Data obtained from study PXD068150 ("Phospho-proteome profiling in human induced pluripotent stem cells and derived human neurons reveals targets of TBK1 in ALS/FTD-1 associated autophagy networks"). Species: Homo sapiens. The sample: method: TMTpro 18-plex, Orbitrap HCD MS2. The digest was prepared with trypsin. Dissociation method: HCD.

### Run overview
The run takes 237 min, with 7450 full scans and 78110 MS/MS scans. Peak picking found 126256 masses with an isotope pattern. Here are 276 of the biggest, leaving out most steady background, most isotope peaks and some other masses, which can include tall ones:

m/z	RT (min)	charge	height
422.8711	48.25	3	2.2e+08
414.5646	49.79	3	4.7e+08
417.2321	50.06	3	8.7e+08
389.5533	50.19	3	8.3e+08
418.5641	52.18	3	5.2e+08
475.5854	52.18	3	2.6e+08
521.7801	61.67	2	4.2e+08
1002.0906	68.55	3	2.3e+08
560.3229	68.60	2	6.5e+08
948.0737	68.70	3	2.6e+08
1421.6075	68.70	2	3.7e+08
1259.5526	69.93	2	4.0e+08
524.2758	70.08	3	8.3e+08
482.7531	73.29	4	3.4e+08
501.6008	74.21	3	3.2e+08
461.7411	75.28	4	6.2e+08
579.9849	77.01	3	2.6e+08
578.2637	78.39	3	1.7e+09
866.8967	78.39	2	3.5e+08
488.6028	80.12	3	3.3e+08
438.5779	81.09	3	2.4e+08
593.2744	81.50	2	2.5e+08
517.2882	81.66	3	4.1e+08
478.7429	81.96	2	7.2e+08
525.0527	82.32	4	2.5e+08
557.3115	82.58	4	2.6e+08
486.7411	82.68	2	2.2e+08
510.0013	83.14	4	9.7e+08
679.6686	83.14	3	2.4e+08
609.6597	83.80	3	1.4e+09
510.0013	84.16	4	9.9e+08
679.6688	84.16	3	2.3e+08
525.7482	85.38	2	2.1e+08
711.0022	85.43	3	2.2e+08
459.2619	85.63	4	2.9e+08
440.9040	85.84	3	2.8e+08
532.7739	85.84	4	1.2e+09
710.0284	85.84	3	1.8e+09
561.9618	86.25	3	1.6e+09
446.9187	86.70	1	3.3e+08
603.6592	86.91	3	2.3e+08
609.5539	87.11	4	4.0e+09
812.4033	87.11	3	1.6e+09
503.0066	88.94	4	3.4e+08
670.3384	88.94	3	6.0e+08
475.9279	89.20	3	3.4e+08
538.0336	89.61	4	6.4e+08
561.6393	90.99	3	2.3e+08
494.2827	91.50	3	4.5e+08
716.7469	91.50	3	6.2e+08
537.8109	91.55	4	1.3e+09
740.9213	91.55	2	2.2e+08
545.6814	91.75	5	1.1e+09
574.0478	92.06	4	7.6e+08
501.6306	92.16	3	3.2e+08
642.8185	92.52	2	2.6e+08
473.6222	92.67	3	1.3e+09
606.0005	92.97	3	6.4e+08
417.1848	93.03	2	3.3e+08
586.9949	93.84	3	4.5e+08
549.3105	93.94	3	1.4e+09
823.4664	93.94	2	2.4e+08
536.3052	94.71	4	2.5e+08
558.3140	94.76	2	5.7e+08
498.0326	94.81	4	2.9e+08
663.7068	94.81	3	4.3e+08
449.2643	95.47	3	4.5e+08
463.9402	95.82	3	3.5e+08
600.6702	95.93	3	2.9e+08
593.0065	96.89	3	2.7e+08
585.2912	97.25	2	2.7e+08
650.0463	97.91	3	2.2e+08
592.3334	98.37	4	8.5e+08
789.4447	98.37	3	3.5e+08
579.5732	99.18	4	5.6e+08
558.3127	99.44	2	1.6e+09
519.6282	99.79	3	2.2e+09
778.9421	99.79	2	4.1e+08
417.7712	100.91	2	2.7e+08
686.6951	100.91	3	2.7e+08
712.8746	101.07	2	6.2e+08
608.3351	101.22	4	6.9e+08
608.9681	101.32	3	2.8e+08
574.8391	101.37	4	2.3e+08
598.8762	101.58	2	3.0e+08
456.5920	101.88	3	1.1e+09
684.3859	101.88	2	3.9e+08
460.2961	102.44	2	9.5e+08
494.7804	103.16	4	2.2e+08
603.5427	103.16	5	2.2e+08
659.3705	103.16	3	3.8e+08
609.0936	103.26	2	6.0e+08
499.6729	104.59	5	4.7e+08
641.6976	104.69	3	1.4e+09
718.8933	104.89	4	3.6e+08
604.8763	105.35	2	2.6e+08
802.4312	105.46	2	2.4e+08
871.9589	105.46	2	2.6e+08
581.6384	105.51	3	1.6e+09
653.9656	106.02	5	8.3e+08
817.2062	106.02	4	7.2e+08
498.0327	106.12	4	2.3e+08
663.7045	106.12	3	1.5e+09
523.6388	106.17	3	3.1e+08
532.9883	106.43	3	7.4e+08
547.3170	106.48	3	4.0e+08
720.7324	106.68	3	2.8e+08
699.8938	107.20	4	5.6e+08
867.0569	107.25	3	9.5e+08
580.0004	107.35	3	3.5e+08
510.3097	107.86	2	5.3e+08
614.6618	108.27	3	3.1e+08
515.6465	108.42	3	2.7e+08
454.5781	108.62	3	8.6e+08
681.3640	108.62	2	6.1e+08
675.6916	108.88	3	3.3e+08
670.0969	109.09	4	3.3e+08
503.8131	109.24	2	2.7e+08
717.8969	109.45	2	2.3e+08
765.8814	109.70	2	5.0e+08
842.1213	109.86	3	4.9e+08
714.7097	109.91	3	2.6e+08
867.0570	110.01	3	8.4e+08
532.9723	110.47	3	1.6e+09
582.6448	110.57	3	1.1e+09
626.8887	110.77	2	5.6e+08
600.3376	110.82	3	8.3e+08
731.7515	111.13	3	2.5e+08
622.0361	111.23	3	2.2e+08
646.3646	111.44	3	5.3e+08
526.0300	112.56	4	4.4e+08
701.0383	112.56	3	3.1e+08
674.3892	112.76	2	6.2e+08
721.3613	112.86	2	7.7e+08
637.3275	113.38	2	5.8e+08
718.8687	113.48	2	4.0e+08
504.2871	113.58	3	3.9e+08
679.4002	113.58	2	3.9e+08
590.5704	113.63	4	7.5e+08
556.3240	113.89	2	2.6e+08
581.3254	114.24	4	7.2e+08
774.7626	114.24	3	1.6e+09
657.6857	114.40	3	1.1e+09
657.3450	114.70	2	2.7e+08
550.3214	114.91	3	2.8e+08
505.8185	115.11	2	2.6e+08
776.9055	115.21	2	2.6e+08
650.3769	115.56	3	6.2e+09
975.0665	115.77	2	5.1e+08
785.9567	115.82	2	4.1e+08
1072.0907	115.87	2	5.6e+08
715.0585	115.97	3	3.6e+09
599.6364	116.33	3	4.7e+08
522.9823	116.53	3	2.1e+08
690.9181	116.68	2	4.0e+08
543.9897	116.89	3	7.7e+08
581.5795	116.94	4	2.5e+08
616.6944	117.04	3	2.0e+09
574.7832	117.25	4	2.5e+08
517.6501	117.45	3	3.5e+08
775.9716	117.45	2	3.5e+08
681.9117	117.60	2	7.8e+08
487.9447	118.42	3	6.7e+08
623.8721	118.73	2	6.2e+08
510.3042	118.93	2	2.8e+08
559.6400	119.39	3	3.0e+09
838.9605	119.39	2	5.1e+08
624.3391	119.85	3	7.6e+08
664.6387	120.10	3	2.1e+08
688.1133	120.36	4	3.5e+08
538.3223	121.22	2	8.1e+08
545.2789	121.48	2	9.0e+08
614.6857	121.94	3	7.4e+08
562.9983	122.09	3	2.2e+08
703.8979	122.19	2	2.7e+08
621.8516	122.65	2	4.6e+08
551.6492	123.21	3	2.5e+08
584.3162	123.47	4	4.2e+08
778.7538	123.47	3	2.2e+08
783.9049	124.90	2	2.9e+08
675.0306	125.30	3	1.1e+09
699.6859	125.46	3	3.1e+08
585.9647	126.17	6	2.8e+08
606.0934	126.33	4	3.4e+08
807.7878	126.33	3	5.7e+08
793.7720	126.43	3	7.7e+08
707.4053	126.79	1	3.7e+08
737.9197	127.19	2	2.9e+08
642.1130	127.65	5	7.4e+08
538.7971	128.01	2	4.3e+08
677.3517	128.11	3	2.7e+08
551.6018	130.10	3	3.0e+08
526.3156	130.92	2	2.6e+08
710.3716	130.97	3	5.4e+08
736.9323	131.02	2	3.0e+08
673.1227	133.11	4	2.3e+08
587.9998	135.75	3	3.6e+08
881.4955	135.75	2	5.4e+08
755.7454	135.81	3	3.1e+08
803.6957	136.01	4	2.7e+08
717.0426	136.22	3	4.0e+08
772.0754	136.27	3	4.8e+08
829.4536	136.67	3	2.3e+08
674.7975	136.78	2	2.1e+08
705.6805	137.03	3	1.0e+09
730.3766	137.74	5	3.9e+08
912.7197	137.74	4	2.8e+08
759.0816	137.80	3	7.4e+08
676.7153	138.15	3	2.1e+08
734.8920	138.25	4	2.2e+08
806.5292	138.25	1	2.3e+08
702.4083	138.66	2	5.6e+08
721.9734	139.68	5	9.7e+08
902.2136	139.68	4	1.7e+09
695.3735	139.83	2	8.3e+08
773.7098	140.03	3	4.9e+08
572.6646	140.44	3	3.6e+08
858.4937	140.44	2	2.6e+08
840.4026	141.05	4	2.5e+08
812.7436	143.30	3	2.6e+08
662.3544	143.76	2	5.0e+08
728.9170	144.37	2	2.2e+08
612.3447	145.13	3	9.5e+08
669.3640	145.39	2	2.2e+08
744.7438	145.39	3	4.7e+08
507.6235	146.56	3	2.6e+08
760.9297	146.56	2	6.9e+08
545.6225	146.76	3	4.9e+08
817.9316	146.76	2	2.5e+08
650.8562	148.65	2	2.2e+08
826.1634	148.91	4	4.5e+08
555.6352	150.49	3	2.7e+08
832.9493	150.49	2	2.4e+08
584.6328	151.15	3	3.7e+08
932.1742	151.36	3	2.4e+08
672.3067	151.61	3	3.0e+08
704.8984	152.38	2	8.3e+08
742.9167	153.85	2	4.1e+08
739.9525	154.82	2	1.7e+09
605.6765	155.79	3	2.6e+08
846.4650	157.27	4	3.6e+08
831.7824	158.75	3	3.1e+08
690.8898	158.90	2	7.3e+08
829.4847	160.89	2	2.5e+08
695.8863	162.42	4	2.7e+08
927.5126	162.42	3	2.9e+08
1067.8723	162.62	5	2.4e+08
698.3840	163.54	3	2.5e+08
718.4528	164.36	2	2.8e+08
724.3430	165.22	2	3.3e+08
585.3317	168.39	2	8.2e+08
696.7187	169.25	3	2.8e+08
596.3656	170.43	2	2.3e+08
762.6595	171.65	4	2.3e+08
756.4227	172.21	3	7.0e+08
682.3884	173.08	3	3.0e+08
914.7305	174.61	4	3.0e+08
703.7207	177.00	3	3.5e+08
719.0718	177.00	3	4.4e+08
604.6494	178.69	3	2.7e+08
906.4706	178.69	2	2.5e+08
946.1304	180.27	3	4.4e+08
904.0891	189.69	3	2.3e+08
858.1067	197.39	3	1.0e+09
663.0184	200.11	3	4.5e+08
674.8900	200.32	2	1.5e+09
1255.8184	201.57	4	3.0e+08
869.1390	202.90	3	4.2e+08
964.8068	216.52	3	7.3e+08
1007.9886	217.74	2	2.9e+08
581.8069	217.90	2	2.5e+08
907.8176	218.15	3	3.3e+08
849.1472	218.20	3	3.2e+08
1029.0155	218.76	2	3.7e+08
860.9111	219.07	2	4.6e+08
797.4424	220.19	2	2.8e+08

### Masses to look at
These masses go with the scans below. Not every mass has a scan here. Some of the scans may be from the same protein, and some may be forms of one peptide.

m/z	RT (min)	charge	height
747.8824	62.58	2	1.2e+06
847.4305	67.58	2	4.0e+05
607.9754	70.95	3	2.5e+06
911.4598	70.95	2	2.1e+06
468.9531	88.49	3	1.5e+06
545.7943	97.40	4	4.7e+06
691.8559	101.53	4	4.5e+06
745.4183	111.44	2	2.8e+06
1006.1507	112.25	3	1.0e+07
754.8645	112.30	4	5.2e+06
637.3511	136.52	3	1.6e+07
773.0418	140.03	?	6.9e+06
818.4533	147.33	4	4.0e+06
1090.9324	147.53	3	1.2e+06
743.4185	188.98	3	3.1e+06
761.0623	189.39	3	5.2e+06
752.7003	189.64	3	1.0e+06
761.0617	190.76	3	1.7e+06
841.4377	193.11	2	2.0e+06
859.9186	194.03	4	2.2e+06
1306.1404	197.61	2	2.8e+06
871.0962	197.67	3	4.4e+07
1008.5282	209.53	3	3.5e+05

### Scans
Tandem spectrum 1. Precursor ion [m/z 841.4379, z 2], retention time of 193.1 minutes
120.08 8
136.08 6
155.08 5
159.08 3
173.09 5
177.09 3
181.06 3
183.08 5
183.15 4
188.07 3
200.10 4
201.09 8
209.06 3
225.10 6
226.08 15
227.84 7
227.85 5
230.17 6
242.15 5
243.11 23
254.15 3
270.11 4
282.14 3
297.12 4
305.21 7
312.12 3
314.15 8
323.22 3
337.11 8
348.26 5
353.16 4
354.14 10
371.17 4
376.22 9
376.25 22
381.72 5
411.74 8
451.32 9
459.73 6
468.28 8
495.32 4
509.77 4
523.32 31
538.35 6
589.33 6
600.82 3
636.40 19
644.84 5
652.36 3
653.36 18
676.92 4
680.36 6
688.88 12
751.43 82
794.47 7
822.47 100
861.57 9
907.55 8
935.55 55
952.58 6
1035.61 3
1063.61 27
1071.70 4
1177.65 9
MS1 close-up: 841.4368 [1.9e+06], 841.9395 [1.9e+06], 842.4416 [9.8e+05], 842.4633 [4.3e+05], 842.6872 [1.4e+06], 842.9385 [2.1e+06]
Match: [TMTpro]-AFLDALQNQAEAS - 0.99
Source protein: Heat shock protein 75 kDa, mitochondrial (TRAP1, Q12931)
Ion assignments:
imm. F: 120.08
y2-18: 159.08
int. AE-28: 173.09
y2: 177.09
int. AE-18: 183.08
int. QA: 200.10
int. AE: 201.09
int. LQ: 242.15
int. QN: 243.11
whole tag: 305.21
int. NQA: 314.15
a1: 348.26
int. QNQ: 371.17
b1: 376.25
a2: 495.32
b2: 523.32
b3: 636.40
b4: 751.43
a5: 794.47
b5: 822.47
a6: 907.55
b6: 935.55
a7: 1035.61
b7: 1063.61
b8: 1177.65

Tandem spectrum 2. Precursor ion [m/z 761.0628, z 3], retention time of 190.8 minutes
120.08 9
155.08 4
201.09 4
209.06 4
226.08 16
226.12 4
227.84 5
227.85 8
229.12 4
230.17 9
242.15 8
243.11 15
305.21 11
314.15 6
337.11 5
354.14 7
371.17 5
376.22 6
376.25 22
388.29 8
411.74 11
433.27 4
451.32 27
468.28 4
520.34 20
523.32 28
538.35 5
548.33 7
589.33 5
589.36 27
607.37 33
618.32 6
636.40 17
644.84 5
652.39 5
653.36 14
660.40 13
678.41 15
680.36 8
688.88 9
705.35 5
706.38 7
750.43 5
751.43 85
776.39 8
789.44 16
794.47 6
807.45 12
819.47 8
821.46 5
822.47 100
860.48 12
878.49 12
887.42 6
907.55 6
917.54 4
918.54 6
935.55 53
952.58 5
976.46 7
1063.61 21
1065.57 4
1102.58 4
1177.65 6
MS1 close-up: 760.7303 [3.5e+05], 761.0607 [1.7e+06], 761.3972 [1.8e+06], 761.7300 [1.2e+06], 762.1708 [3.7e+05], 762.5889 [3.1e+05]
Relative to scan 1, this peptide measures about 599.31 Da heavier. Recurring here: scan 1's b1, b2, b3, b4, b5, b6, b7 and b8. Moved by the same mass: scan 1's y2 to 776.39 (y4 here).
Match: [TMTpro]-AFLDALQNQAEASS[Phospho]K[TMTpro] - 0.85; alternatively [TMTpro]-AFLDALQNQAEAS[Phospho]SK[TMTpro] - 0.15
The doubt is over which residue is modified.
Source protein: Heat shock protein 75 kDa, mitochondrial (TRAP1, Q12931)
Ion assignments, taking the likeliest candidate:
imm. F: 120.08
int. AE: 201.09
int. LD: 229.12
int. LQ: 242.15
int. QN: 243.11
whole tag: 305.21
int. NQA: 314.15
int. QNQ: 371.17
b1: 376.25
y1: 451.32
y2-98: 520.34
b2: 523.32
y3-98: 607.37
y2: 618.32
b3: 636.40
y4-98: 678.41
y3: 705.35
b4: 751.43
y4: 776.39
a5: 794.47
y5-98: 807.45
b5: 822.47
y6-98: 878.49
y5-18: 887.42
a6: 907.55
b6-18: 917.54
b6: 935.55
y6: 976.46
b7: 1063.61
b8: 1177.65

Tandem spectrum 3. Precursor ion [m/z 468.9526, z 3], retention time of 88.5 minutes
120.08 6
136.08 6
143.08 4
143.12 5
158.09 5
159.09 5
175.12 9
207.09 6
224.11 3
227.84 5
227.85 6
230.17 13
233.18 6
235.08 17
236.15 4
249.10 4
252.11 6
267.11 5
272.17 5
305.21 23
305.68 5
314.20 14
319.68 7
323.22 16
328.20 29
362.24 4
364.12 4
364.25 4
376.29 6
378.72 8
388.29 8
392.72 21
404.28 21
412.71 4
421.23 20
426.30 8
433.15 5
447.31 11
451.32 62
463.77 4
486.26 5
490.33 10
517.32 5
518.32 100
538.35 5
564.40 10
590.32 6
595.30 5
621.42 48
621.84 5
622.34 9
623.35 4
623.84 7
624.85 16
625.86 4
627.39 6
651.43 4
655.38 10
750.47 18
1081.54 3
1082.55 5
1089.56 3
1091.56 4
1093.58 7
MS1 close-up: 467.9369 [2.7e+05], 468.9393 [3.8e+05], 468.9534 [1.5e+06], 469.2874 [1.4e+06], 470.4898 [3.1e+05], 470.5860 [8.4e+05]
Match: [TMTpro]-VNHEGIK[TMTpro] - 0.99
Source protein: Zinc finger protein 687 (ZNF687, Q8N1G0)
Ion assignments:
int. NH-28: 224.11
int. HE-18: 249.10
int. NH: 252.11
int. HE: 267.11
whole tag: 305.21
b3-17^2: 319.68
b3^2: 328.20
a1: 376.29
b4^2: 392.72
b1: 404.28
b5-17^2: 412.71
b5^2: 421.23
y1: 451.32
a2: 490.33
b2: 518.32
y2: 564.40
y3: 621.42
a3: 627.39
b3: 655.38
y4: 750.47

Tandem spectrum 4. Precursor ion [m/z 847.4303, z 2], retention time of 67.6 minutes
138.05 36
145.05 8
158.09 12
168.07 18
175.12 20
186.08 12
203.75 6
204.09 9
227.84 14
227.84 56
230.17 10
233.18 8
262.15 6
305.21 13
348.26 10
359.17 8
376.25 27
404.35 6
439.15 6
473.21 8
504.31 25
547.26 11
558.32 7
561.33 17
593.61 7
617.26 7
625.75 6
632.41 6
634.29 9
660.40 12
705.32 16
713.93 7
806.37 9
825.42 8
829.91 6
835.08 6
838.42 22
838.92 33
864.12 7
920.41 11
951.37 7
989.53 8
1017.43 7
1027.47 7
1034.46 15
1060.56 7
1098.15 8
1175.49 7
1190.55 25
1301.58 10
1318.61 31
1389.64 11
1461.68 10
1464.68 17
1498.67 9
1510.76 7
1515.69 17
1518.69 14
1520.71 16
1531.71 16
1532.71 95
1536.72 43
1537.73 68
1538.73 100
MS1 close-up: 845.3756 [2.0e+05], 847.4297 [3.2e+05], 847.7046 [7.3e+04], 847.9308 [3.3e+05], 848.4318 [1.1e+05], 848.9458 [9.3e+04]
Match: [TMTpro]-AQGVNNTASGNNSR - 0.99
Source protein: ATP-dependent RNA helicase DDX42 (DDX42, Q86XP3)
Ion assignments:
y1-17: 158.09
y1: 175.12
y2: 262.15
whole tag: 305.21
a1: 348.26
y3-17: 359.17
b1: 376.25
y4-17: 473.21
b2: 504.31
y5: 547.26
b3: 561.33
y6-17: 617.26
a4: 632.41
y6: 634.29
b4: 660.40
y7: 705.32
y8: 806.37
prec-18^2: 838.42
prec-17^2: 838.92
y9: 920.41
b7: 989.53
y10-17: 1017.43
y10: 1034.46
b8: 1060.56
y12: 1190.55
y13-17: 1301.58
y13: 1318.61

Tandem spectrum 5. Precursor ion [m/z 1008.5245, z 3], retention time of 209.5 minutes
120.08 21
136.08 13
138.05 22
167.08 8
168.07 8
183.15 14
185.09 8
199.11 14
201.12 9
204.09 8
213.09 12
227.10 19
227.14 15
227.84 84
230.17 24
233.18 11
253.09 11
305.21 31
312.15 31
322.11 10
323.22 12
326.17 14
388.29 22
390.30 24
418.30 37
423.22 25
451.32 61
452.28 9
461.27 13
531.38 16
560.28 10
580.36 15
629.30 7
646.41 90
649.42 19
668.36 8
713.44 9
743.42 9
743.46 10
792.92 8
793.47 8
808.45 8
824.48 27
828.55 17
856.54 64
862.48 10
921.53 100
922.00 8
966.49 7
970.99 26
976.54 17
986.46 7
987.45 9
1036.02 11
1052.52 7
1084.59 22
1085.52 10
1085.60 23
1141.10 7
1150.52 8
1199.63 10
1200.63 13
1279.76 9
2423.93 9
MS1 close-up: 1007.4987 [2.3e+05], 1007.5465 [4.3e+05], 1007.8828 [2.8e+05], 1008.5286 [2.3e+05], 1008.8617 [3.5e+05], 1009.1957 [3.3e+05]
Match: [TMTpro]-IIDPLPPIDHS[Phospho]EIDYPPFEK[TMTpro] - 0.99
Source protein: ATP-dependent RNA helicase DDX42 (DDX42, Q86XP3)
Ion assignments:
imm. F: 120.08
imm. Y: 136.08
int. DP-28: 185.09
int. DP: 213.09
int. DH: 253.09
whole tag: 305.21
int. IDP: 326.17
a1: 390.30
b1: 418.30
int. DPLP: 423.22
y1: 451.32
y5^2: 461.27
b2: 531.38
int. PPIDH: 560.28
y2: 580.36
b3: 646.41
b4: 743.46
y4: 824.48
a5: 828.55
b5: 856.54
y5: 921.53
y13^2: 987.45
y6: 1084.59
y6+i: 1085.60
y7: 1199.63
y7+i: 1200.63

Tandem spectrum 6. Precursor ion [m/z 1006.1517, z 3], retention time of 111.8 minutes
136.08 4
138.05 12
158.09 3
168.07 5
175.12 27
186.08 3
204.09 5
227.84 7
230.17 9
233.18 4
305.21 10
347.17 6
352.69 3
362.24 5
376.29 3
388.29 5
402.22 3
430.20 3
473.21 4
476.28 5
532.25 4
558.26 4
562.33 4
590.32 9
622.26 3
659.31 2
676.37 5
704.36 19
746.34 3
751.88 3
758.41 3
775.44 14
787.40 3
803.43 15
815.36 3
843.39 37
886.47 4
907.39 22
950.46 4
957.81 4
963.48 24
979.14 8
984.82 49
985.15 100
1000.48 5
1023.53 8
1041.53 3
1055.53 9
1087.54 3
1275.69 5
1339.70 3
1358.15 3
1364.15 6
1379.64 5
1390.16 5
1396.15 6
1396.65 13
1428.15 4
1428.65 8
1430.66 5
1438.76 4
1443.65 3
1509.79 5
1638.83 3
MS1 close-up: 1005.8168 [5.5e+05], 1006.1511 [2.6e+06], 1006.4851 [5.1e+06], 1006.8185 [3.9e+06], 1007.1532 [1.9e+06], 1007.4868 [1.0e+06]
Match: [TMTpro]-GNNNVM[Oxidation]SNYEAYK[TMTpro]PSTGAM[Oxidation]GDR - 0.99
Source protein: ATP-dependent RNA helicase DDX42 (DDX42, Q86XP3)
Ion assignments:
imm. Y: 136.08
y1-17: 158.09
y1: 175.12
whole tag: 305.21
y3: 347.17
b1: 362.24
y4-64: 430.20
b2: 476.28
y6-64: 558.26
a3: 562.33
b3: 590.32
y6: 622.26
y7-64: 659.31
a4: 676.37
b4: 704.36
y8-64: 746.34
y11^2: 751.88
a5: 775.44
y12^2: 787.40
b5: 803.43
y9-64: 843.39
b6-64: 886.47
y9: 907.39
b6: 950.46
prec-64^3: 984.82
prec-64^3+i: 985.15
prec-17^3: 1000.48
b13^2: 1055.53
b8-64: 1087.54
y10-64: 1275.69
y10: 1339.70
b20^2: 1364.15
b10-64: 1379.64
y11-64: 1438.76
b10: 1443.65
y12-64: 1509.79
y13-64: 1638.83

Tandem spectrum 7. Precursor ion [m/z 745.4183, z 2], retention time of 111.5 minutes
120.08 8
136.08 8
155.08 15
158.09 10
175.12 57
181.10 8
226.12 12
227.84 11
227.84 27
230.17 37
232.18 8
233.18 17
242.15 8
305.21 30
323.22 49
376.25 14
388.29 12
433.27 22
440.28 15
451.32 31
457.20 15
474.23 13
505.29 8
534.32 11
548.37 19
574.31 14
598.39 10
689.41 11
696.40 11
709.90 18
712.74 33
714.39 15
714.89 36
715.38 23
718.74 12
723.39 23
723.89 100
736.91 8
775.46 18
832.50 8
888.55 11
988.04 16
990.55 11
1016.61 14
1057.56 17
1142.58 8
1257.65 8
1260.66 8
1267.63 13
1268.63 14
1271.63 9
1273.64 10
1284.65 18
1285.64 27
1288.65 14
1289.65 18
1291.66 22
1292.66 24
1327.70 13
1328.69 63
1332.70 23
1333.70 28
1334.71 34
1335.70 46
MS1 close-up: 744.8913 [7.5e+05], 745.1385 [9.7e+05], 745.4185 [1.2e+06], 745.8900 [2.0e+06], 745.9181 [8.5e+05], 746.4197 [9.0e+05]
Match: [TMTpro]-QTLQLQPSDR - 0.99
Source protein: PH domain leucine-rich repeat-containing protein phosphatase 1 (PHLPP1, O60346)
Ion assignments:
y1-17: 158.09
y1: 175.12
whole tag: 305.21
b1: 433.27
y4-17: 457.20
y4: 474.23
b2: 534.32
y6: 715.38
prec-17^2: 736.91
b4: 775.46
b5: 888.55
b6: 1016.61
y9: 1057.56

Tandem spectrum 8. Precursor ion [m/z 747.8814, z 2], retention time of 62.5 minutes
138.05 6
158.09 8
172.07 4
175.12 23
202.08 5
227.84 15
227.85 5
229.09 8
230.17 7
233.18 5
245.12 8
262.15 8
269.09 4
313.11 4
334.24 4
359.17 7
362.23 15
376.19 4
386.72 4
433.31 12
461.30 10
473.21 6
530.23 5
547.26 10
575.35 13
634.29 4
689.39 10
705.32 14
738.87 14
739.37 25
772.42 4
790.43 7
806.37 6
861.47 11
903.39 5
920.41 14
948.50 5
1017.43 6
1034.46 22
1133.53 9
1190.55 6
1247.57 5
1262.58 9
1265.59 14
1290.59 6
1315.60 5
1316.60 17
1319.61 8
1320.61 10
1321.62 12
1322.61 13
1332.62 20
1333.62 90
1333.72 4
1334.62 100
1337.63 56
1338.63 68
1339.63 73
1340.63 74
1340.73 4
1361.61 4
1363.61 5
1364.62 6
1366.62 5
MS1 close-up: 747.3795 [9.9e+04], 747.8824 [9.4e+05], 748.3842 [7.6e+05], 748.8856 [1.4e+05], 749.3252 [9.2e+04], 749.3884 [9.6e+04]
Relative to scan 4, this peptide measures about 199.10 Da lighter. Shared peaks include scan 4's y1, y2, y5, y6, y7, y8, y9 and y10. Moved by the same mass: scan 4's b3 to 362.23 (b1 here), b4 to 461.30 (b2 here), b7 to 790.43 (b5 here), b8 to 861.47 (b6 here).
Match: [TMTpro]-GVNNTASGNNSR - 0.99
Source protein: ATP-dependent RNA helicase DDX42 (DDX42, Q86XP3)
Ion assignments:
y1-17: 158.09
y1: 175.12
y2-17: 245.12
y2: 262.15
a1: 334.24
y3-17: 359.17
b1: 362.23
y3: 376.19
a2: 433.31
b2: 461.30
y4-17: 473.21
y5-17: 530.23
y5: 547.26
b3: 575.35
y6: 634.29
b4: 689.39
y7: 705.32
prec-18^2: 738.87
prec-17^2: 739.37
b5-18: 772.42
b5: 790.43
y8: 806.37
b6: 861.47
y9-17: 903.39
y9: 920.41
b7: 948.50
y10-17: 1017.43
y10: 1034.46
y11: 1133.53

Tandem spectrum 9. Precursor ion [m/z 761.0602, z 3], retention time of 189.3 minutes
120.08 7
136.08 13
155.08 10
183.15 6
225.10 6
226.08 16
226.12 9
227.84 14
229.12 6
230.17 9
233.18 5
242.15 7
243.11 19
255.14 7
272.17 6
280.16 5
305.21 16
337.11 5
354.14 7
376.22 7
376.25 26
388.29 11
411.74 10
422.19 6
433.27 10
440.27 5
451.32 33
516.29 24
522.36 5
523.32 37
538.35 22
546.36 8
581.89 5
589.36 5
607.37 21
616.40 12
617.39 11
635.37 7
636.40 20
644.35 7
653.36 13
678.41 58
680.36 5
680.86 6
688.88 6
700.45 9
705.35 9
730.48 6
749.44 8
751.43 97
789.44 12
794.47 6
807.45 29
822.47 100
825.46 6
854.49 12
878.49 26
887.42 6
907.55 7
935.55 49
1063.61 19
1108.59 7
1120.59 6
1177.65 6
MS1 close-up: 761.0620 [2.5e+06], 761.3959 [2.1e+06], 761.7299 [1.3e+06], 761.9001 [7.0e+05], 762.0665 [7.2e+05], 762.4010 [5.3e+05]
Same precursor as scan 2. A modification may sit on another residue here, which would move the fragments between the two sites. The peaks in common include that scan's b3, b4, b5, b6, b7, b8, y1 and y3.
Match: [TMTpro]-AFLDALQNQAEAS[Phospho]SK[TMTpro] - 0.98
Source protein: Heat shock protein 75 kDa, mitochondrial (TRAP1, Q12931)
Ion assignments:
imm. F: 120.08
int. LD: 229.12
int. LQ: 242.15
int. QN: 243.11
whole tag: 305.21
b1: 376.25
y1: 451.32
b2: 523.32
y2: 538.35
y3-98: 607.37
b3: 636.40
y4-98: 678.41
y3: 705.35
b4: 751.43
a5: 794.47
y5-98: 807.45
b5: 822.47
y6-98: 878.49
y5-18: 887.42
a6: 907.55
b6: 935.55
b7: 1063.61
y8-98: 1120.59
b8: 1177.65

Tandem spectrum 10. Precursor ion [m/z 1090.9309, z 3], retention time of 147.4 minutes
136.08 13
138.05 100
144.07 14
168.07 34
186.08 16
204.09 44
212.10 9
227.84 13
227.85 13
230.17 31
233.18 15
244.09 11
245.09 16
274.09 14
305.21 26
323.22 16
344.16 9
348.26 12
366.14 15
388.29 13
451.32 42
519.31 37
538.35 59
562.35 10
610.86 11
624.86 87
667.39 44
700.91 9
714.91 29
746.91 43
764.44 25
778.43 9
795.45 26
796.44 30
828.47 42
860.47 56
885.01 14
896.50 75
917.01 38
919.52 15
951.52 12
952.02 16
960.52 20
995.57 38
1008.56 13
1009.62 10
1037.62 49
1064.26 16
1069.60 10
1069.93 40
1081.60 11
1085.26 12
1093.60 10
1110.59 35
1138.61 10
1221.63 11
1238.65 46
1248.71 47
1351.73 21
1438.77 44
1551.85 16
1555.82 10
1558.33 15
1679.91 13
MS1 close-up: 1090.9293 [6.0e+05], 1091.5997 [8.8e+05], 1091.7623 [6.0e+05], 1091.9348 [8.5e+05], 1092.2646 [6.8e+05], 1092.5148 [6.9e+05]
Match: [TMTpro]-GNK[TMTpro]EPNPM[Oxidation]VQLSIQDVTQESK[TMTpro] - 0.99
Source protein: Extended synaptotagmin-1 (ESYT1, Q9BSJ8)
Ion assignments:
int. PN: 212.10
int. QD: 244.09
int. PM[Oxidation]: 245.09
whole tag: 305.21
int. PM[Oxidation]V: 344.16
y1: 451.32
b4^2: 519.31
y2: 538.35
int. K[TMTpro]E: 562.35
b6^2: 624.86
y3: 667.39
b8^2: 746.91
y4-17: 778.43
y4: 795.45
b9^2: 796.44
b10^2: 860.47
y5: 896.50
b11^2: 917.01
b12-18^2: 951.52
b12-17^2: 952.02
b12^2: 960.52
y6: 995.57
b13-17^2: 1008.56
a4: 1009.62
b4: 1037.62
prec-64^3: 1069.60
prec-17^3: 1085.26
y7: 1110.59
b15^2: 1138.61
y8-17: 1221.63
y8: 1238.65
b6: 1248.71
y9: 1351.73
y10: 1438.77
y11: 1551.85
y12: 1679.91

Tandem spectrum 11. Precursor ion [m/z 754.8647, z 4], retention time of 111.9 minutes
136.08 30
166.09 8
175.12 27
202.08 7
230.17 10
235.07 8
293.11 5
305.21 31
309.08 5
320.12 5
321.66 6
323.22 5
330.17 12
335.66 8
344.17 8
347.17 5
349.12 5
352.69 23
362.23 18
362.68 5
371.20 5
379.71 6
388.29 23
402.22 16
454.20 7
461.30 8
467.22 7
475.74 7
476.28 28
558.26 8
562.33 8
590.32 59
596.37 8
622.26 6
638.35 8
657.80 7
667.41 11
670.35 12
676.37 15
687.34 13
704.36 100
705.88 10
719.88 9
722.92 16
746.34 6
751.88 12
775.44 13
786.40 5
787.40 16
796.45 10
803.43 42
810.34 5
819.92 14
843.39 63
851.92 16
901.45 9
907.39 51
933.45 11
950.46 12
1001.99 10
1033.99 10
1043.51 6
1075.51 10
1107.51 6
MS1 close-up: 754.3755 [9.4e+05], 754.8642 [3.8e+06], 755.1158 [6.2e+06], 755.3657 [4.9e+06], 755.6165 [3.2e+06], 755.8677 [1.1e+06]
The same neutral mass as scan 6, in a different charge state and at about the same time. The peaks in common include scan 6's b5, b6, y1, y3, y6, y9, y11^2 and y12^2.
Match: [TMTpro]-GNNNVM[Oxidation]SNYEAYK[TMTpro]PSTGAM[Oxidation]GDR - 0.99
Source protein: ATP-dependent RNA helicase DDX42 (DDX42, Q86XP3)
Ion assignments:
imm. Y: 136.08
y1: 175.12
int. SN: 202.08
int. M[Oxidation]S: 235.07
int. YE: 293.11
whole tag: 305.21
y3: 347.17
int. M[Oxidation]SN: 349.12
b1: 362.23
y9^2: 454.20
b2: 476.28
y6-64: 558.26
a3: 562.33
b3: 590.32
int. YK[TMTpro]: 596.37
y6: 622.26
y10-64^2: 638.35
int. AYK[TMTpro]: 667.41
y10^2: 670.35
a4: 676.37
b4-17: 687.34
b4: 704.36
y11-64^2: 719.88
y8-64: 746.34
y11^2: 751.88
a5: 775.44
b5-17: 786.40
y12^2: 787.40
int. EAYK[TMTpro]: 796.45
b5: 803.43
y8: 810.34
y13-64^2: 819.92
y9-64: 843.39
y13^2: 851.92
y14-64^2: 901.45
y9: 907.39
y14^2: 933.45
b6: 950.46
y16-64^2: 1001.99
y16^2: 1033.99
y17-64^2: 1075.51
y17^2: 1107.51

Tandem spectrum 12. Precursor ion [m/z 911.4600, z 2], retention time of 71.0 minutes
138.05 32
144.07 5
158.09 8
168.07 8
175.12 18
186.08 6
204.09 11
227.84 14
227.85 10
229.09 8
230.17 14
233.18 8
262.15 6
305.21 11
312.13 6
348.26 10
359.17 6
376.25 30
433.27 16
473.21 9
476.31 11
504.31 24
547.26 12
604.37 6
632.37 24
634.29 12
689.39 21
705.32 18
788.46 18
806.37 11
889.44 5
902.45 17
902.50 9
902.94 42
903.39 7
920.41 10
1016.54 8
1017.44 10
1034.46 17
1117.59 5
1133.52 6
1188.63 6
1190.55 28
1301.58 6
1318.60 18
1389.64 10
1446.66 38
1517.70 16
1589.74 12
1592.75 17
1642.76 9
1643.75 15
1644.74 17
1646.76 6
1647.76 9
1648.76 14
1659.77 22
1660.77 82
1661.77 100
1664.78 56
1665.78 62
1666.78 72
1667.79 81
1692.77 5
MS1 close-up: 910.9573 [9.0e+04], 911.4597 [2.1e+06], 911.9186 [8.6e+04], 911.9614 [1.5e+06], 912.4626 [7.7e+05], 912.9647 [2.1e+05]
Against scan 4, the neutral mass is about 128.06 Da heavier. Shared peaks include that scan's y5, y6, y7, y8, y9, y10, y12 and y13. Moved by the same mass: that scan's b2 to 632.37 (b4 here), b3 to 689.39 (b5 here), b4 to 788.46 (b6 here), b7 to 1117.59 (b9 here), b8 to 1188.63 (b10 here).
Match: [TMTpro]-AGAQGVNNTASGNNSR - 0.99
Source protein: ATP-dependent RNA helicase DDX42 (DDX42, Q86XP3)
Ion assignments:
y1-17: 158.09
y1: 175.12
y2: 262.15
whole tag: 305.21
a1: 348.26
y3-17: 359.17
b1: 376.25
b2: 433.27
y4-17: 473.21
a3: 476.31
b3: 504.31
y5: 547.26
a4: 604.37
b4: 632.37
y6: 634.29
b5: 689.39
y7: 705.32
b6: 788.46
y8: 806.37
prec-18^2: 902.45
b7: 902.50
prec-17^2: 902.94
y9-17: 903.39
y9: 920.41
b8: 1016.54
y10-17: 1017.44
y10: 1034.46
b9: 1117.59
y11: 1133.52
b10: 1188.63
y12: 1190.55
y13-17: 1301.58
y13: 1318.60
y14: 1389.64
y15: 1446.66

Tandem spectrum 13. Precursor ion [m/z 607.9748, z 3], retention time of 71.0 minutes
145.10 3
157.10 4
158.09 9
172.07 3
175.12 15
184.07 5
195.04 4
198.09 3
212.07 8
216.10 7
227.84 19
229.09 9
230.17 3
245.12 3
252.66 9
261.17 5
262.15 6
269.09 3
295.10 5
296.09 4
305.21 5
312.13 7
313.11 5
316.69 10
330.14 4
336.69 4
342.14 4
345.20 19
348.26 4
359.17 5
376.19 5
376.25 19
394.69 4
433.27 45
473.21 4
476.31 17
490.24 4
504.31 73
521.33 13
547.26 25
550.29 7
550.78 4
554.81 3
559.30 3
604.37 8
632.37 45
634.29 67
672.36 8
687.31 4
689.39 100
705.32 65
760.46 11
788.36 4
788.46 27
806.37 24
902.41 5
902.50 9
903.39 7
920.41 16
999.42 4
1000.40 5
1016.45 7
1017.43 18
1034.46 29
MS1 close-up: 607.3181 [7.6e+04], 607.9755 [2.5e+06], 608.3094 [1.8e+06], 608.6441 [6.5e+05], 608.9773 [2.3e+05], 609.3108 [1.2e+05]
The same neutral mass as scan 12, at another charge and at about the same time. The peaks in common include scan 12's y1, y2, y5, y6, y7, y8, y9 and y10.
Match: [TMTpro]-AGAQGVNNTASGNNSR - 0.99
Source protein: ATP-dependent RNA helicase DDX42 (DDX42, Q86XP3)
Ion assignments:
int. GV: 157.10
y1-17: 158.09
int. GN: 172.07
y1: 175.12
int. NT-18: 198.09
int. NT: 216.10
int. NN: 229.09
y2-17: 245.12
y2: 262.15
whole tag: 305.21
int. NNT-18: 312.13
int. NNT: 330.14
a1: 348.26
y3-17: 359.17
y3: 376.19
b1: 376.25
y8-18^2: 394.69
b2: 433.27
y4-17: 473.21
a3: 476.31
y4: 490.24
b3: 504.31
y5: 547.26
a4: 604.37
b4: 632.37
y6: 634.29
b5-17: 672.36
y7-18: 687.31
b5: 689.39
y7: 705.32
a6: 760.46
y8-18: 788.36
b6: 788.46
y8: 806.37
y9-18: 902.41
b7: 902.50
y9-17: 903.39
y9: 920.41
y10-18: 1016.45
y10-17: 1017.43
y10: 1034.46

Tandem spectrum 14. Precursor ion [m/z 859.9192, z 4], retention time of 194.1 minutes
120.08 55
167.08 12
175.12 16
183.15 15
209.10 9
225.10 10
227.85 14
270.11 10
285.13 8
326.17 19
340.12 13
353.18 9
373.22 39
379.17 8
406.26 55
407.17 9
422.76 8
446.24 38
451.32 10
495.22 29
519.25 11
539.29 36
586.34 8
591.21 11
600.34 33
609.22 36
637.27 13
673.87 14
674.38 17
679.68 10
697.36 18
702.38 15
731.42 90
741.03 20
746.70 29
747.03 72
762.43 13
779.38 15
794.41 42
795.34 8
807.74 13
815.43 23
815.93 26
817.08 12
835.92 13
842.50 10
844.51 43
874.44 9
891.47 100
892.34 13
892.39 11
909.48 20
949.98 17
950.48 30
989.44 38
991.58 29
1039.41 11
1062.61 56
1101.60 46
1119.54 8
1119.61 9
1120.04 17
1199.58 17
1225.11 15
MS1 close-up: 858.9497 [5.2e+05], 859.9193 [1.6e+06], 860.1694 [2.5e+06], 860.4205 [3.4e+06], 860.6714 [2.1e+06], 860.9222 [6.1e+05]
Match: [TMTpro]-TPLDLFAHFGPEPGDHSDPLPPSAPS[Phospho]PTR - 0.98
Source protein: Zinc finger protein 687 (ZNF687, Q8N1G0)
Ion assignments:
imm. F: 120.08
y1: 175.12
int. AH: 209.10
int. HS: 225.10
int. PGD: 270.11
int. HF: 285.13
int. PLD: 326.17
int. DHS: 340.12
int. PPSA: 353.18
y3: 373.22
b1: 406.26
int. PGDH: 407.17
y9-98^2: 446.24
y9^2: 495.22
y5-98: 539.29
b8^2: 600.34
int. PGDHSD: 609.22
y5: 637.27
b9^2: 673.87
b9^2+i: 674.38
y7-98: 697.36
b10^2: 702.38
b4: 731.42
b18^3: 746.70
b18^3+i: 747.03
y8-98: 794.41
y7: 795.34
b12^2: 815.43
b12^2+i: 815.93
b5: 844.51
y9-98: 891.47
y8: 892.39
b15^2: 949.98
b15^2+i: 950.48
y9: 989.44
b6: 991.58
b7: 1062.61
y11-98: 1101.60
b18^2: 1119.54
b18^2+i: 1120.04
y11: 1199.58

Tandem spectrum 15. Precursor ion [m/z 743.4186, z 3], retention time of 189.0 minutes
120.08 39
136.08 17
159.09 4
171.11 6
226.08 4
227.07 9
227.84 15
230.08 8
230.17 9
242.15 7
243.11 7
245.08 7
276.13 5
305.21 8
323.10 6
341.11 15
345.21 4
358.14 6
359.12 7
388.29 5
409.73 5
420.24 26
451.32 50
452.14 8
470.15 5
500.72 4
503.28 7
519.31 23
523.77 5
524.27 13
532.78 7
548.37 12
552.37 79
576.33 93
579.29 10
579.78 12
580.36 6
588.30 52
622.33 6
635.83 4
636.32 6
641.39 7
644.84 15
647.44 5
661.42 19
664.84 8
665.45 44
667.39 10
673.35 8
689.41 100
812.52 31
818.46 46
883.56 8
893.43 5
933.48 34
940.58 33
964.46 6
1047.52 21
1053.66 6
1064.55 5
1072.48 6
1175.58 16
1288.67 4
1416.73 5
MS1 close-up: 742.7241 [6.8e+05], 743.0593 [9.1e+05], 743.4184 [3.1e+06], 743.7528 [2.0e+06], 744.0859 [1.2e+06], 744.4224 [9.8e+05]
Match: [TMTpro]-DVGIEDNQLGAFLTK[TMTpro] - 0.99
Source protein: Transcription termination factor 3, mitochondrial (MTERF3, Q96E29)
Ion assignments:
imm. F: 120.08
int. GI: 171.11
int. ED-18: 227.07
int. DN: 230.08
int. QL: 242.15
int. NQ: 243.11
int. ED: 245.08
int. GAF: 276.13
whole tag: 305.21
int. EDN-18: 341.11
int. DNQ: 358.14
int. EDN: 359.12
b1: 420.24
y1: 451.32
b2: 519.31
y2: 552.37
b3: 576.33
y3-18: 647.44
a4: 661.42
y3: 665.45
b4: 689.41
y4: 812.52
b5: 818.46
y5: 883.56
b6: 933.48
y6: 940.58
b7: 1047.52
y7: 1053.66
b8: 1175.58
b9: 1288.67
b11: 1416.73

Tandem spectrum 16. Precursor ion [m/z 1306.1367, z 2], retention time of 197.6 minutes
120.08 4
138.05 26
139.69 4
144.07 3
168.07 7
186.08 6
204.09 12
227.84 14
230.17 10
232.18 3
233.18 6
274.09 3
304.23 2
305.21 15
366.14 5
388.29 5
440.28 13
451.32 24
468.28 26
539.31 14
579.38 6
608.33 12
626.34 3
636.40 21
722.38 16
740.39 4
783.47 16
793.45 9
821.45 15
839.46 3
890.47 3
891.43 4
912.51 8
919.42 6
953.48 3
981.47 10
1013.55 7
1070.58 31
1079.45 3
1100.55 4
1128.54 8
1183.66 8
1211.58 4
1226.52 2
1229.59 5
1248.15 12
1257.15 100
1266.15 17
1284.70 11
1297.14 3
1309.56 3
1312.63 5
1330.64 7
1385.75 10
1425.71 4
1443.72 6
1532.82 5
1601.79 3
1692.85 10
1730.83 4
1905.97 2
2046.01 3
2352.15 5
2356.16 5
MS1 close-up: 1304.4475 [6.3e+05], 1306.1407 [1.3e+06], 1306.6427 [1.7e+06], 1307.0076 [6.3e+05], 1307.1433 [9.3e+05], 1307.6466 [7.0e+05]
Match: [TMTpro]-YAS[Phospho]NVC[Carbamidomethyl]FTTLGTEFGQK[TMTpro] - 0.99
Source protein: Sacsin (SACS, Q9NZJ4)
Ion assignments:
imm. F: 120.08
whole tag: 305.21
a1: 440.28
y1: 451.32
b1: 468.28
b2: 539.31
y2: 579.38
b3-98: 608.33
y3: 636.40
b4-98: 722.38
y4: 783.47
b5-98: 821.45
a5: 891.43
y5: 912.51
b5: 919.42
y14^2: 953.48
b6-98: 981.47
y6: 1013.55
y7: 1070.58
b6: 1079.45
b7-98: 1128.54
y8: 1183.66
b7: 1226.52
b8-98: 1229.59
prec-98^2: 1257.15
y9: 1284.70
prec-18^2: 1297.14
b8-18: 1309.56
b9-98: 1330.64
y10: 1385.75
b10-98: 1443.72
y11: 1532.82
b12-98: 1601.79
y12: 1692.85
b13-98: 1730.83
y14: 1905.97
y16-98: 2046.01

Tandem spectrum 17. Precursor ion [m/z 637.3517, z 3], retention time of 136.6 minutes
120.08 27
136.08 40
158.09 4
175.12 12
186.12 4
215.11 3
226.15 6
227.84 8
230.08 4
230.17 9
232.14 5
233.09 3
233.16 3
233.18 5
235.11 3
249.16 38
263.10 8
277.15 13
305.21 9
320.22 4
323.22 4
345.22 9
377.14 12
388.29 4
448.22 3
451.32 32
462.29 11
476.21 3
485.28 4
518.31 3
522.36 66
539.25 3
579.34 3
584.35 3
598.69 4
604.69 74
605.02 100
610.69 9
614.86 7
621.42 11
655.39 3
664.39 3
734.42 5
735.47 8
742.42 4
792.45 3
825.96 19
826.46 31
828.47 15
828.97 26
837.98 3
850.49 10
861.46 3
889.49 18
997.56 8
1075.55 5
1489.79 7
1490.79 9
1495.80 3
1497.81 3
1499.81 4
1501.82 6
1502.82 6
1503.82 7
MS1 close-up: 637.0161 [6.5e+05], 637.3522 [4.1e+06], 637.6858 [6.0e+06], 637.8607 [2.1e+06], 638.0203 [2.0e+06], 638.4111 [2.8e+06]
Match: [TMTpro]-K[TMTpro]ADFSAVGT[Phospho]IGR - 0.99
Source protein: PH domain leucine-rich repeat-containing protein phosphatase 1 (PHLPP1, O60346)
Ion assignments:
imm. F: 120.08
y1-17: 158.09
y1: 175.12
y2-17: 215.11
y2: 232.14
whole tag: 305.21
y3: 345.22
b3^2: 462.29
y5-98: 485.28
b5^2: 579.34
y6-98: 584.35
prec-98^3: 604.69
prec-98^3+i: 605.02
b6^2: 614.86
y7-98: 655.39
b7^2: 664.39
b9-98^2: 734.42
y8-98: 742.42
y9-98: 889.49
y11-98: 1075.55

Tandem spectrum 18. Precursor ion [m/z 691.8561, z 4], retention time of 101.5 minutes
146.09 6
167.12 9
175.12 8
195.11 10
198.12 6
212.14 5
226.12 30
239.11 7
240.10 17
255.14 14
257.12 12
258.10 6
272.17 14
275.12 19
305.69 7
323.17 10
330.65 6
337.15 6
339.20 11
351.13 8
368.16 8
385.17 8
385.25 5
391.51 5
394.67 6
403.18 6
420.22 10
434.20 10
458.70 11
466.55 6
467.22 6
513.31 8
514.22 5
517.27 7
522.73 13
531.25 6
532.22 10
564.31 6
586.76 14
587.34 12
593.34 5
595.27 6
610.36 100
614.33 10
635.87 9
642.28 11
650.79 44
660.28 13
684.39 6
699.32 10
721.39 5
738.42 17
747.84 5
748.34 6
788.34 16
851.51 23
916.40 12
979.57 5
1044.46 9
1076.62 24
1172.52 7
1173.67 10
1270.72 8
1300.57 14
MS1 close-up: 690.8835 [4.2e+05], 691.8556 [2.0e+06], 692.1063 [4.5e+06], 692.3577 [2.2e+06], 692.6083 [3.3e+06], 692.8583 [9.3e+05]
Match: HHQEQQQQQQPPPPPQLQPQLPR - 0.99
Source protein: PH domain leucine-rich repeat-containing protein phosphatase 1 (PHLPP1, O60346)
Ion assignments:
int. PP-28: 167.12
y1: 175.12
int. PP: 195.11
int. QP-28: 198.12
int. QP: 226.12
y2-17: 255.14
int. QQ: 257.12
y2: 272.17
b2: 275.12
y5^2: 305.69
int. QPP: 323.17
b5^2: 330.65
int. PQL: 339.20
b3-18: 385.17
y3: 385.25
b9^3: 391.51
b6^2: 394.67
b3: 403.18
int. QPPP: 420.22
b10^3: 434.20
b7^2: 458.70
b11^3: 466.55
y4: 513.31
b4-18: 514.22
int. PPPPQ: 517.27
b8^2: 522.73
b13^3: 531.25
b4: 532.22
int. PPQLQ: 564.31
b9^2: 586.76
y10^2: 587.34
y5-17: 593.34
y5: 610.36
int. PPPPPQ: 614.33
y11^2: 635.87
b5-18: 642.28
b10^2: 650.79
b5: 660.28
y12^2: 684.39
b11^2: 699.32
y6-17: 721.39
y6: 738.42
b12^2: 747.84
b12^2+i: 748.34
b6: 788.34
y7: 851.51
b7: 916.40
y8: 979.57
b8: 1044.46
y9: 1076.62
b9: 1172.52
y10: 1173.67
y11: 1270.72
b10: 1300.57

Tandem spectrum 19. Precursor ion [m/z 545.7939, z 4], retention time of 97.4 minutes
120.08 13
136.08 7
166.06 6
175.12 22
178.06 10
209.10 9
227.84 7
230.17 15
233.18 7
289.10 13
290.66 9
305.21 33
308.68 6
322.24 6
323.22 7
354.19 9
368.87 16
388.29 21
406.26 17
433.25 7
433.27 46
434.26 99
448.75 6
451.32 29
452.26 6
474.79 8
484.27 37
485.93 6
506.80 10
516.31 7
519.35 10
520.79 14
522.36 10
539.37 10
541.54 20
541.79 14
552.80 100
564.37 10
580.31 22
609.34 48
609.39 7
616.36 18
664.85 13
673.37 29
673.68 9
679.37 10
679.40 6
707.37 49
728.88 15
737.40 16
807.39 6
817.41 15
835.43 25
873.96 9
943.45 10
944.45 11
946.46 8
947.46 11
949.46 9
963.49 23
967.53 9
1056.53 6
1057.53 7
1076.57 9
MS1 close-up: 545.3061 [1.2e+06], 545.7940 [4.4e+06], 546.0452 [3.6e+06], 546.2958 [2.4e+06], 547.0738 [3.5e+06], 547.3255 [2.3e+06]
Match: [TMTpro]-ELC[Carbamidomethyl]QQIHAEC[Carbamidomethyl]K[TMTpro]R - 0.99
Source protein: ATP-dependent RNA helicase DDX42 (DDX42, Q86XP3)
Ion assignments:
y1: 175.12
int. HA: 209.10
int. C[Carbamidomethyl]Q: 289.10
whole tag: 305.21
y6^3: 368.87
a1: 406.26
b1: 434.26
y4^2: 448.75
y5^2: 484.27
a2: 519.35
prec-17^4: 541.54
prec-17^4+i: 541.79
y6^2: 552.80
y7^2: 609.34
y8-17^2: 664.85
y8^2: 673.37
a3: 679.37
b3: 707.37
y9-17^2: 728.88
y9^2: 737.40
y10^2: 817.41
b4: 835.43
y11^2: 873.96
b5-17: 946.46
b5: 963.49
y5: 967.53
b6: 1076.57

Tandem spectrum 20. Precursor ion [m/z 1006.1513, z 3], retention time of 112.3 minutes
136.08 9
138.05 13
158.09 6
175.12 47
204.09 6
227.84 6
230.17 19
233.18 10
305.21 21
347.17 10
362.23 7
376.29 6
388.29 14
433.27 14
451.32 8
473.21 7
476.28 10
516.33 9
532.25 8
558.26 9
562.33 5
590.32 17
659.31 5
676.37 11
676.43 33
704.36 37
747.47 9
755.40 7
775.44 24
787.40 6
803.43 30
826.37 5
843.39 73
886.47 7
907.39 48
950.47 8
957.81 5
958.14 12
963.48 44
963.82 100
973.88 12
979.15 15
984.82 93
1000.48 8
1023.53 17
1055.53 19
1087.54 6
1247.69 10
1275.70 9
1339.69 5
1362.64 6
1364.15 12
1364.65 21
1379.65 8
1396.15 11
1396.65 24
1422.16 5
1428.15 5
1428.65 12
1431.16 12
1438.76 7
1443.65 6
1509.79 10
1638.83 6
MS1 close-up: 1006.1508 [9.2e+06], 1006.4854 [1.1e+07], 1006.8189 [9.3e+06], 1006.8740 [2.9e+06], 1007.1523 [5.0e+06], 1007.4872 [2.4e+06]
Same precursor as scan 6. Recurring here: that scan's b10, b13^2, b20^2, y1, y3, y9, y10 and y12^2.
Match: [TMTpro]-GNNNVM[Oxidation]SNYEAYK[TMTpro]PSTGAM[Oxidation]GDR - 0.99
Source protein: ATP-dependent RNA helicase DDX42 (DDX42, Q86XP3)
Ion assignments:
imm. Y: 136.08
y1-17: 158.09
y1: 175.12
whole tag: 305.21
y3: 347.17
b1: 362.23
b2: 476.28
y6-64: 558.26
a3: 562.33
b3: 590.32
y7-64: 659.31
a4: 676.37
b4: 704.36
y12-64^2: 755.40
a5: 775.44
y12^2: 787.40
b5: 803.43
y9-64: 843.39
b6-64: 886.47
y9: 907.39
b6: 950.47
prec-64^3: 984.82
prec-17^3: 1000.48
b13^2: 1055.53
b8-64: 1087.54
y10-64: 1275.70
y10: 1339.69
b20^2: 1364.15
b20^2+i: 1364.65
b10-64: 1379.65
y11-64: 1438.76
b10: 1443.65
y12-64: 1509.79
y13-64: 1638.83

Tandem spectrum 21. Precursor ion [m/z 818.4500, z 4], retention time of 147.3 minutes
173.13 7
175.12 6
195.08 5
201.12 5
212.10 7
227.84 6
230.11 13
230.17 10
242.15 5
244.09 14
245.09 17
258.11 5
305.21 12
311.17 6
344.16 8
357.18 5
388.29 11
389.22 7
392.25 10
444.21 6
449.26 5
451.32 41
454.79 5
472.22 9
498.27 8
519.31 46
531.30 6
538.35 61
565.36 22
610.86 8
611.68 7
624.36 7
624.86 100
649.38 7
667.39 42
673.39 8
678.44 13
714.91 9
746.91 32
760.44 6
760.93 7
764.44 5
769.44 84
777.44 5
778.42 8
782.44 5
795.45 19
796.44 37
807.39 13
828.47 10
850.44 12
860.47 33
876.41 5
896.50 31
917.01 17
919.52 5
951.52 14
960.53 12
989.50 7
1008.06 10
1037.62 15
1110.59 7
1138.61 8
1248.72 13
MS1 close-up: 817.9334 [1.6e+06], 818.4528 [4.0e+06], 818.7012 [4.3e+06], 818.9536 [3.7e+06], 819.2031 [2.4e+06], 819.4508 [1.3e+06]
Same neutral mass as scan 10, in a different charge state and at about the same time. The peaks in common include that scan's b12^2, b15^2, y1, y2, y3, y4, y5 and y7.
Match: [TMTpro]-GNK[TMTpro]EPNPM[Oxidation]VQLSIQDVTQESK[TMTpro] - 0.99
Source protein: Extended synaptotagmin-1 (ESYT1, Q9BSJ8)
Ion assignments:
int. LS-28: 173.13
int. LS: 201.12
int. PN: 212.10
int. TQ: 230.11
int. QL: 242.15
int. QD: 244.09
int. PM[Oxidation]: 245.09
int. QE: 258.11
whole tag: 305.21
int. PM[Oxidation]V: 344.16
int. IQD: 357.18
y4-18^2: 389.22
int. SIQD: 444.21
y1: 451.32
b3^2: 454.79
int. PM[Oxidation]VQ: 472.22
b4^2: 519.31
y2: 538.35
b6^2: 624.86
y3-18: 649.38
y3: 667.39
b7^2: 673.39
b8^2: 746.91
y4-18: 777.44
y4-17: 778.42
y4: 795.45
b9^2: 796.44
b10^2: 860.47
y5: 896.50
b11^2: 917.01
b12-18^2: 951.52
b12^2: 960.53
b13-18^2: 1008.06
b4: 1037.62
y7: 1110.59
b15^2: 1138.61
b6: 1248.72

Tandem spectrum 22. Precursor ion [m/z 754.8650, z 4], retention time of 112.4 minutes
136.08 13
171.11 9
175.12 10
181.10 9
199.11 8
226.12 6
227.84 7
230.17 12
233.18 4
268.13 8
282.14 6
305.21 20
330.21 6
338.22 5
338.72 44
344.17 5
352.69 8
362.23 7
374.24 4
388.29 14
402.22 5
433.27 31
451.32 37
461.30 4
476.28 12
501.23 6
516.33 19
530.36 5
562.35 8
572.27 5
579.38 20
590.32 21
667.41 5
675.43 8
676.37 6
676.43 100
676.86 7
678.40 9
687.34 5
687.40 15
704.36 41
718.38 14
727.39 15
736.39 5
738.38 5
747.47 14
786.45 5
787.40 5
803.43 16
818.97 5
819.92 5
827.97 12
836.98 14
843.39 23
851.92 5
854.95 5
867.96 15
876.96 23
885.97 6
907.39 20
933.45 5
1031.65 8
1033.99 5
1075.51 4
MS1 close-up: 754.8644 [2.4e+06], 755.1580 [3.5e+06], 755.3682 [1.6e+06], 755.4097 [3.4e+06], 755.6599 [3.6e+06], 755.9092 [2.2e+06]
The same neutral mass as scan 20, in a different charge state and at about the same time. Recurring here: that scan's b1, b2, b3, b4, b5, y1, y9 and y12^2.
Match: [TMTpro]-GNNNVM[Oxidation]SNYEAYK[TMTpro]PSTGAM[Oxidation]GDR - 0.99
Source protein: ATP-dependent RNA helicase DDX42 (DDX42, Q86XP3)
Ion assignments:
imm. Y: 136.08
y1: 175.12
whole tag: 305.21
b1: 362.23
b2: 476.28
b3: 590.32
int. AYK[TMTpro]: 667.41
a4: 676.37
b4-17: 687.34
b4: 704.36
y12^2: 787.40
b5: 803.43
y13-64^2: 819.92
y9-64: 843.39
y13^2: 851.92
y9: 907.39
y14^2: 933.45
y16^2: 1033.99

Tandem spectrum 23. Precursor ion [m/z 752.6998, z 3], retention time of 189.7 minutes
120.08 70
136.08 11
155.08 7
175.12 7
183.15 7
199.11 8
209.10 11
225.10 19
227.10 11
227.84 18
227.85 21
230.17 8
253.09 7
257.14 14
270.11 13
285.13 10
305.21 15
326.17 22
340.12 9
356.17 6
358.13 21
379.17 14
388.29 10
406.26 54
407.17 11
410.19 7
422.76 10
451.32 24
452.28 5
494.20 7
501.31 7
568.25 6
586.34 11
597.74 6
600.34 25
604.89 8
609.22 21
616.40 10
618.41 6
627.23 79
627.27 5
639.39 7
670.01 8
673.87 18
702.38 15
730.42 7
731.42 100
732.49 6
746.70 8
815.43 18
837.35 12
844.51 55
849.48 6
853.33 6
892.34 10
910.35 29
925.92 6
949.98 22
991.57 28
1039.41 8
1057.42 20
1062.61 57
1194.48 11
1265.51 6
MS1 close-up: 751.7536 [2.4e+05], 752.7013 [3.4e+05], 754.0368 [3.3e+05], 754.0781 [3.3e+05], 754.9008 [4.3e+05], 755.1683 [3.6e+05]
Relative to scan 14, the neutral mass is about 1180.57 Da lighter. Shared peaks include scan 14's b5, b6, b7, b8^2, b9^2, b10^2, b12^2 and b15^2.
Match: [TMTpro]-TPLDLFAHFGPEPGDHSD - 0.99
Source protein: Zinc finger protein 687 (ZNF687, Q8N1G0)
Ion assignments:
imm. F: 120.08
int. GP: 155.08
int. PE-28: 199.11
int. AH: 209.10
int. HS: 225.10
int. PE: 227.10
int. DH: 253.09
int. HF-28: 257.14
int. PGD: 270.11
int. HF: 285.13
whole tag: 305.21
int. PLD: 326.17
y3-18: 340.12
int. FAH: 356.17
y3: 358.13
b1: 406.26
int. PGDH: 407.17
int. PGDHS: 494.20
y11^2: 597.74
b8^2: 600.34
y6-18: 609.22
b3: 616.40
y6: 627.23
b9^2: 673.87
b10^2: 702.38
b4: 731.42
prec-18^3: 746.70
b12^2: 815.43
b5: 844.51
y8: 853.33
y9-18: 892.34
y9: 910.35
y17^2: 925.92
b15^2: 949.98
b6: 991.57
y10-18: 1039.41
y10: 1057.42
b7: 1062.61
y11: 1194.48
y12: 1265.51

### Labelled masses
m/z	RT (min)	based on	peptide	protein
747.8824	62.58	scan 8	[TMTpro]-GVNNTASGNNSR	DDX42
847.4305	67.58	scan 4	[TMTpro]-AQGVNNTASGNNSR	DDX42
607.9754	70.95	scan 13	[TMTpro]-AGAQGVNNTASGNNSR	DDX42
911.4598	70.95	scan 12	[TMTpro]-AGAQGVNNTASGNNSR	DDX42
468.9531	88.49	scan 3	[TMTpro]-VNHEGIK[TMTpro]	ZNF687
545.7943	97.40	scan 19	[TMTpro]-ELC[Carbamidomethyl]QQIHAEC[Carbamidomethyl]K[TMTpro]R	DDX42
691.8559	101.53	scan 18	HHQEQQQQQQPPPPPQLQPQLPR	PHLPP1
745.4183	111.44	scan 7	[TMTpro]-QTLQLQPSDR	PHLPP1
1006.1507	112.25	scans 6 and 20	[TMTpro]-GNNNVM[Oxidation]SNYEAYK[TMTpro]PSTGAM[Oxidation]GDR	DDX42
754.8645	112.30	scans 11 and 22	[TMTpro]-GNNNVM[Oxidation]SNYEAYK[TMTpro]PSTGAM[Oxidation]GDR	DDX42
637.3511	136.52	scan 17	[TMTpro]-K[TMTpro]ADFSAVGT[Phospho]IGR	PHLPP1
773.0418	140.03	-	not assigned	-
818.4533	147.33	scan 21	[TMTpro]-GNK[TMTpro]EPNPM[Oxidation]VQLSIQDVTQESK[TMTpro]	ESYT1
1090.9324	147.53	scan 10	[TMTpro]-GNK[TMTpro]EPNPM[Oxidation]VQLSIQDVTQESK[TMTpro]	ESYT1
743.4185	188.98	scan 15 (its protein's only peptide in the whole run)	[TMTpro]-DVGIEDNQLGAFLTK[TMTpro]	MTERF3 (rests on one peptide)
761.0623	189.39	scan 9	[TMTpro]-AFLDALQNQAEAS[Phospho]SK[TMTpro]	TRAP1
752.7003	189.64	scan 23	[TMTpro]-TPLDLFAHFGPEPGDHSD	ZNF687
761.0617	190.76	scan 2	[TMTpro]-AFLDALQNQAEASS[Phospho]K[TMTpro] (site uncertain)	TRAP1
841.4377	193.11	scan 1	[TMTpro]-AFLDALQNQAEAS	TRAP1
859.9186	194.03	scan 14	[TMTpro]-TPLDLFAHFGPEPGDHSDPLPPSAPS[Phospho]PTR	ZNF687
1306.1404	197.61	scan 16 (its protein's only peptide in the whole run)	[TMTpro]-YAS[Phospho]NVC[Carbamidomethyl]FTTLGTEFGQK[TMTpro]	SACS (rests on one peptide)
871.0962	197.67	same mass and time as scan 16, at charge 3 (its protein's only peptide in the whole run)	[TMTpro]-YAS[Phospho]NVC[Carbamidomethyl]FTTLGTEFGQK[TMTpro]	SACS (rests on one peptide)
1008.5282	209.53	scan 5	[TMTpro]-IIDPLPPIDHS[Phospho]EIDYPPFEK[TMTpro]	DDX42

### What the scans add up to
- Scans 1, 2 and 9: 2 peptides of Heat shock protein 75 kDa, mitochondrial (TRAP1, Q12931). These scans cover residues 182-196 of its 704 residues.
- Scans 3, 14 and 23: 3 peptides of Zinc finger protein 687 (ZNF687, Q8N1G0). These scans cover residues 158-186 and 1014-1020 of its 1237 residues.
- Scans 4, 5, 6, 8, 11, 12, 13, 19, 20 and 22: 6 peptides of ATP-dependent RNA helicase DDX42 (DDX42, Q86XP3). These scans cover residues 196-215, 337-348, 674-695 and 782-797 of its 938 residues.
- Scans 7, 17 and 18: 3 peptides of PH domain leucine-rich repeat-containing protein phosphatase 1 (PHLPP1, O60346). These scans cover residues 183-192, 1609-1620 and 1680-1702 of its 1717 residues.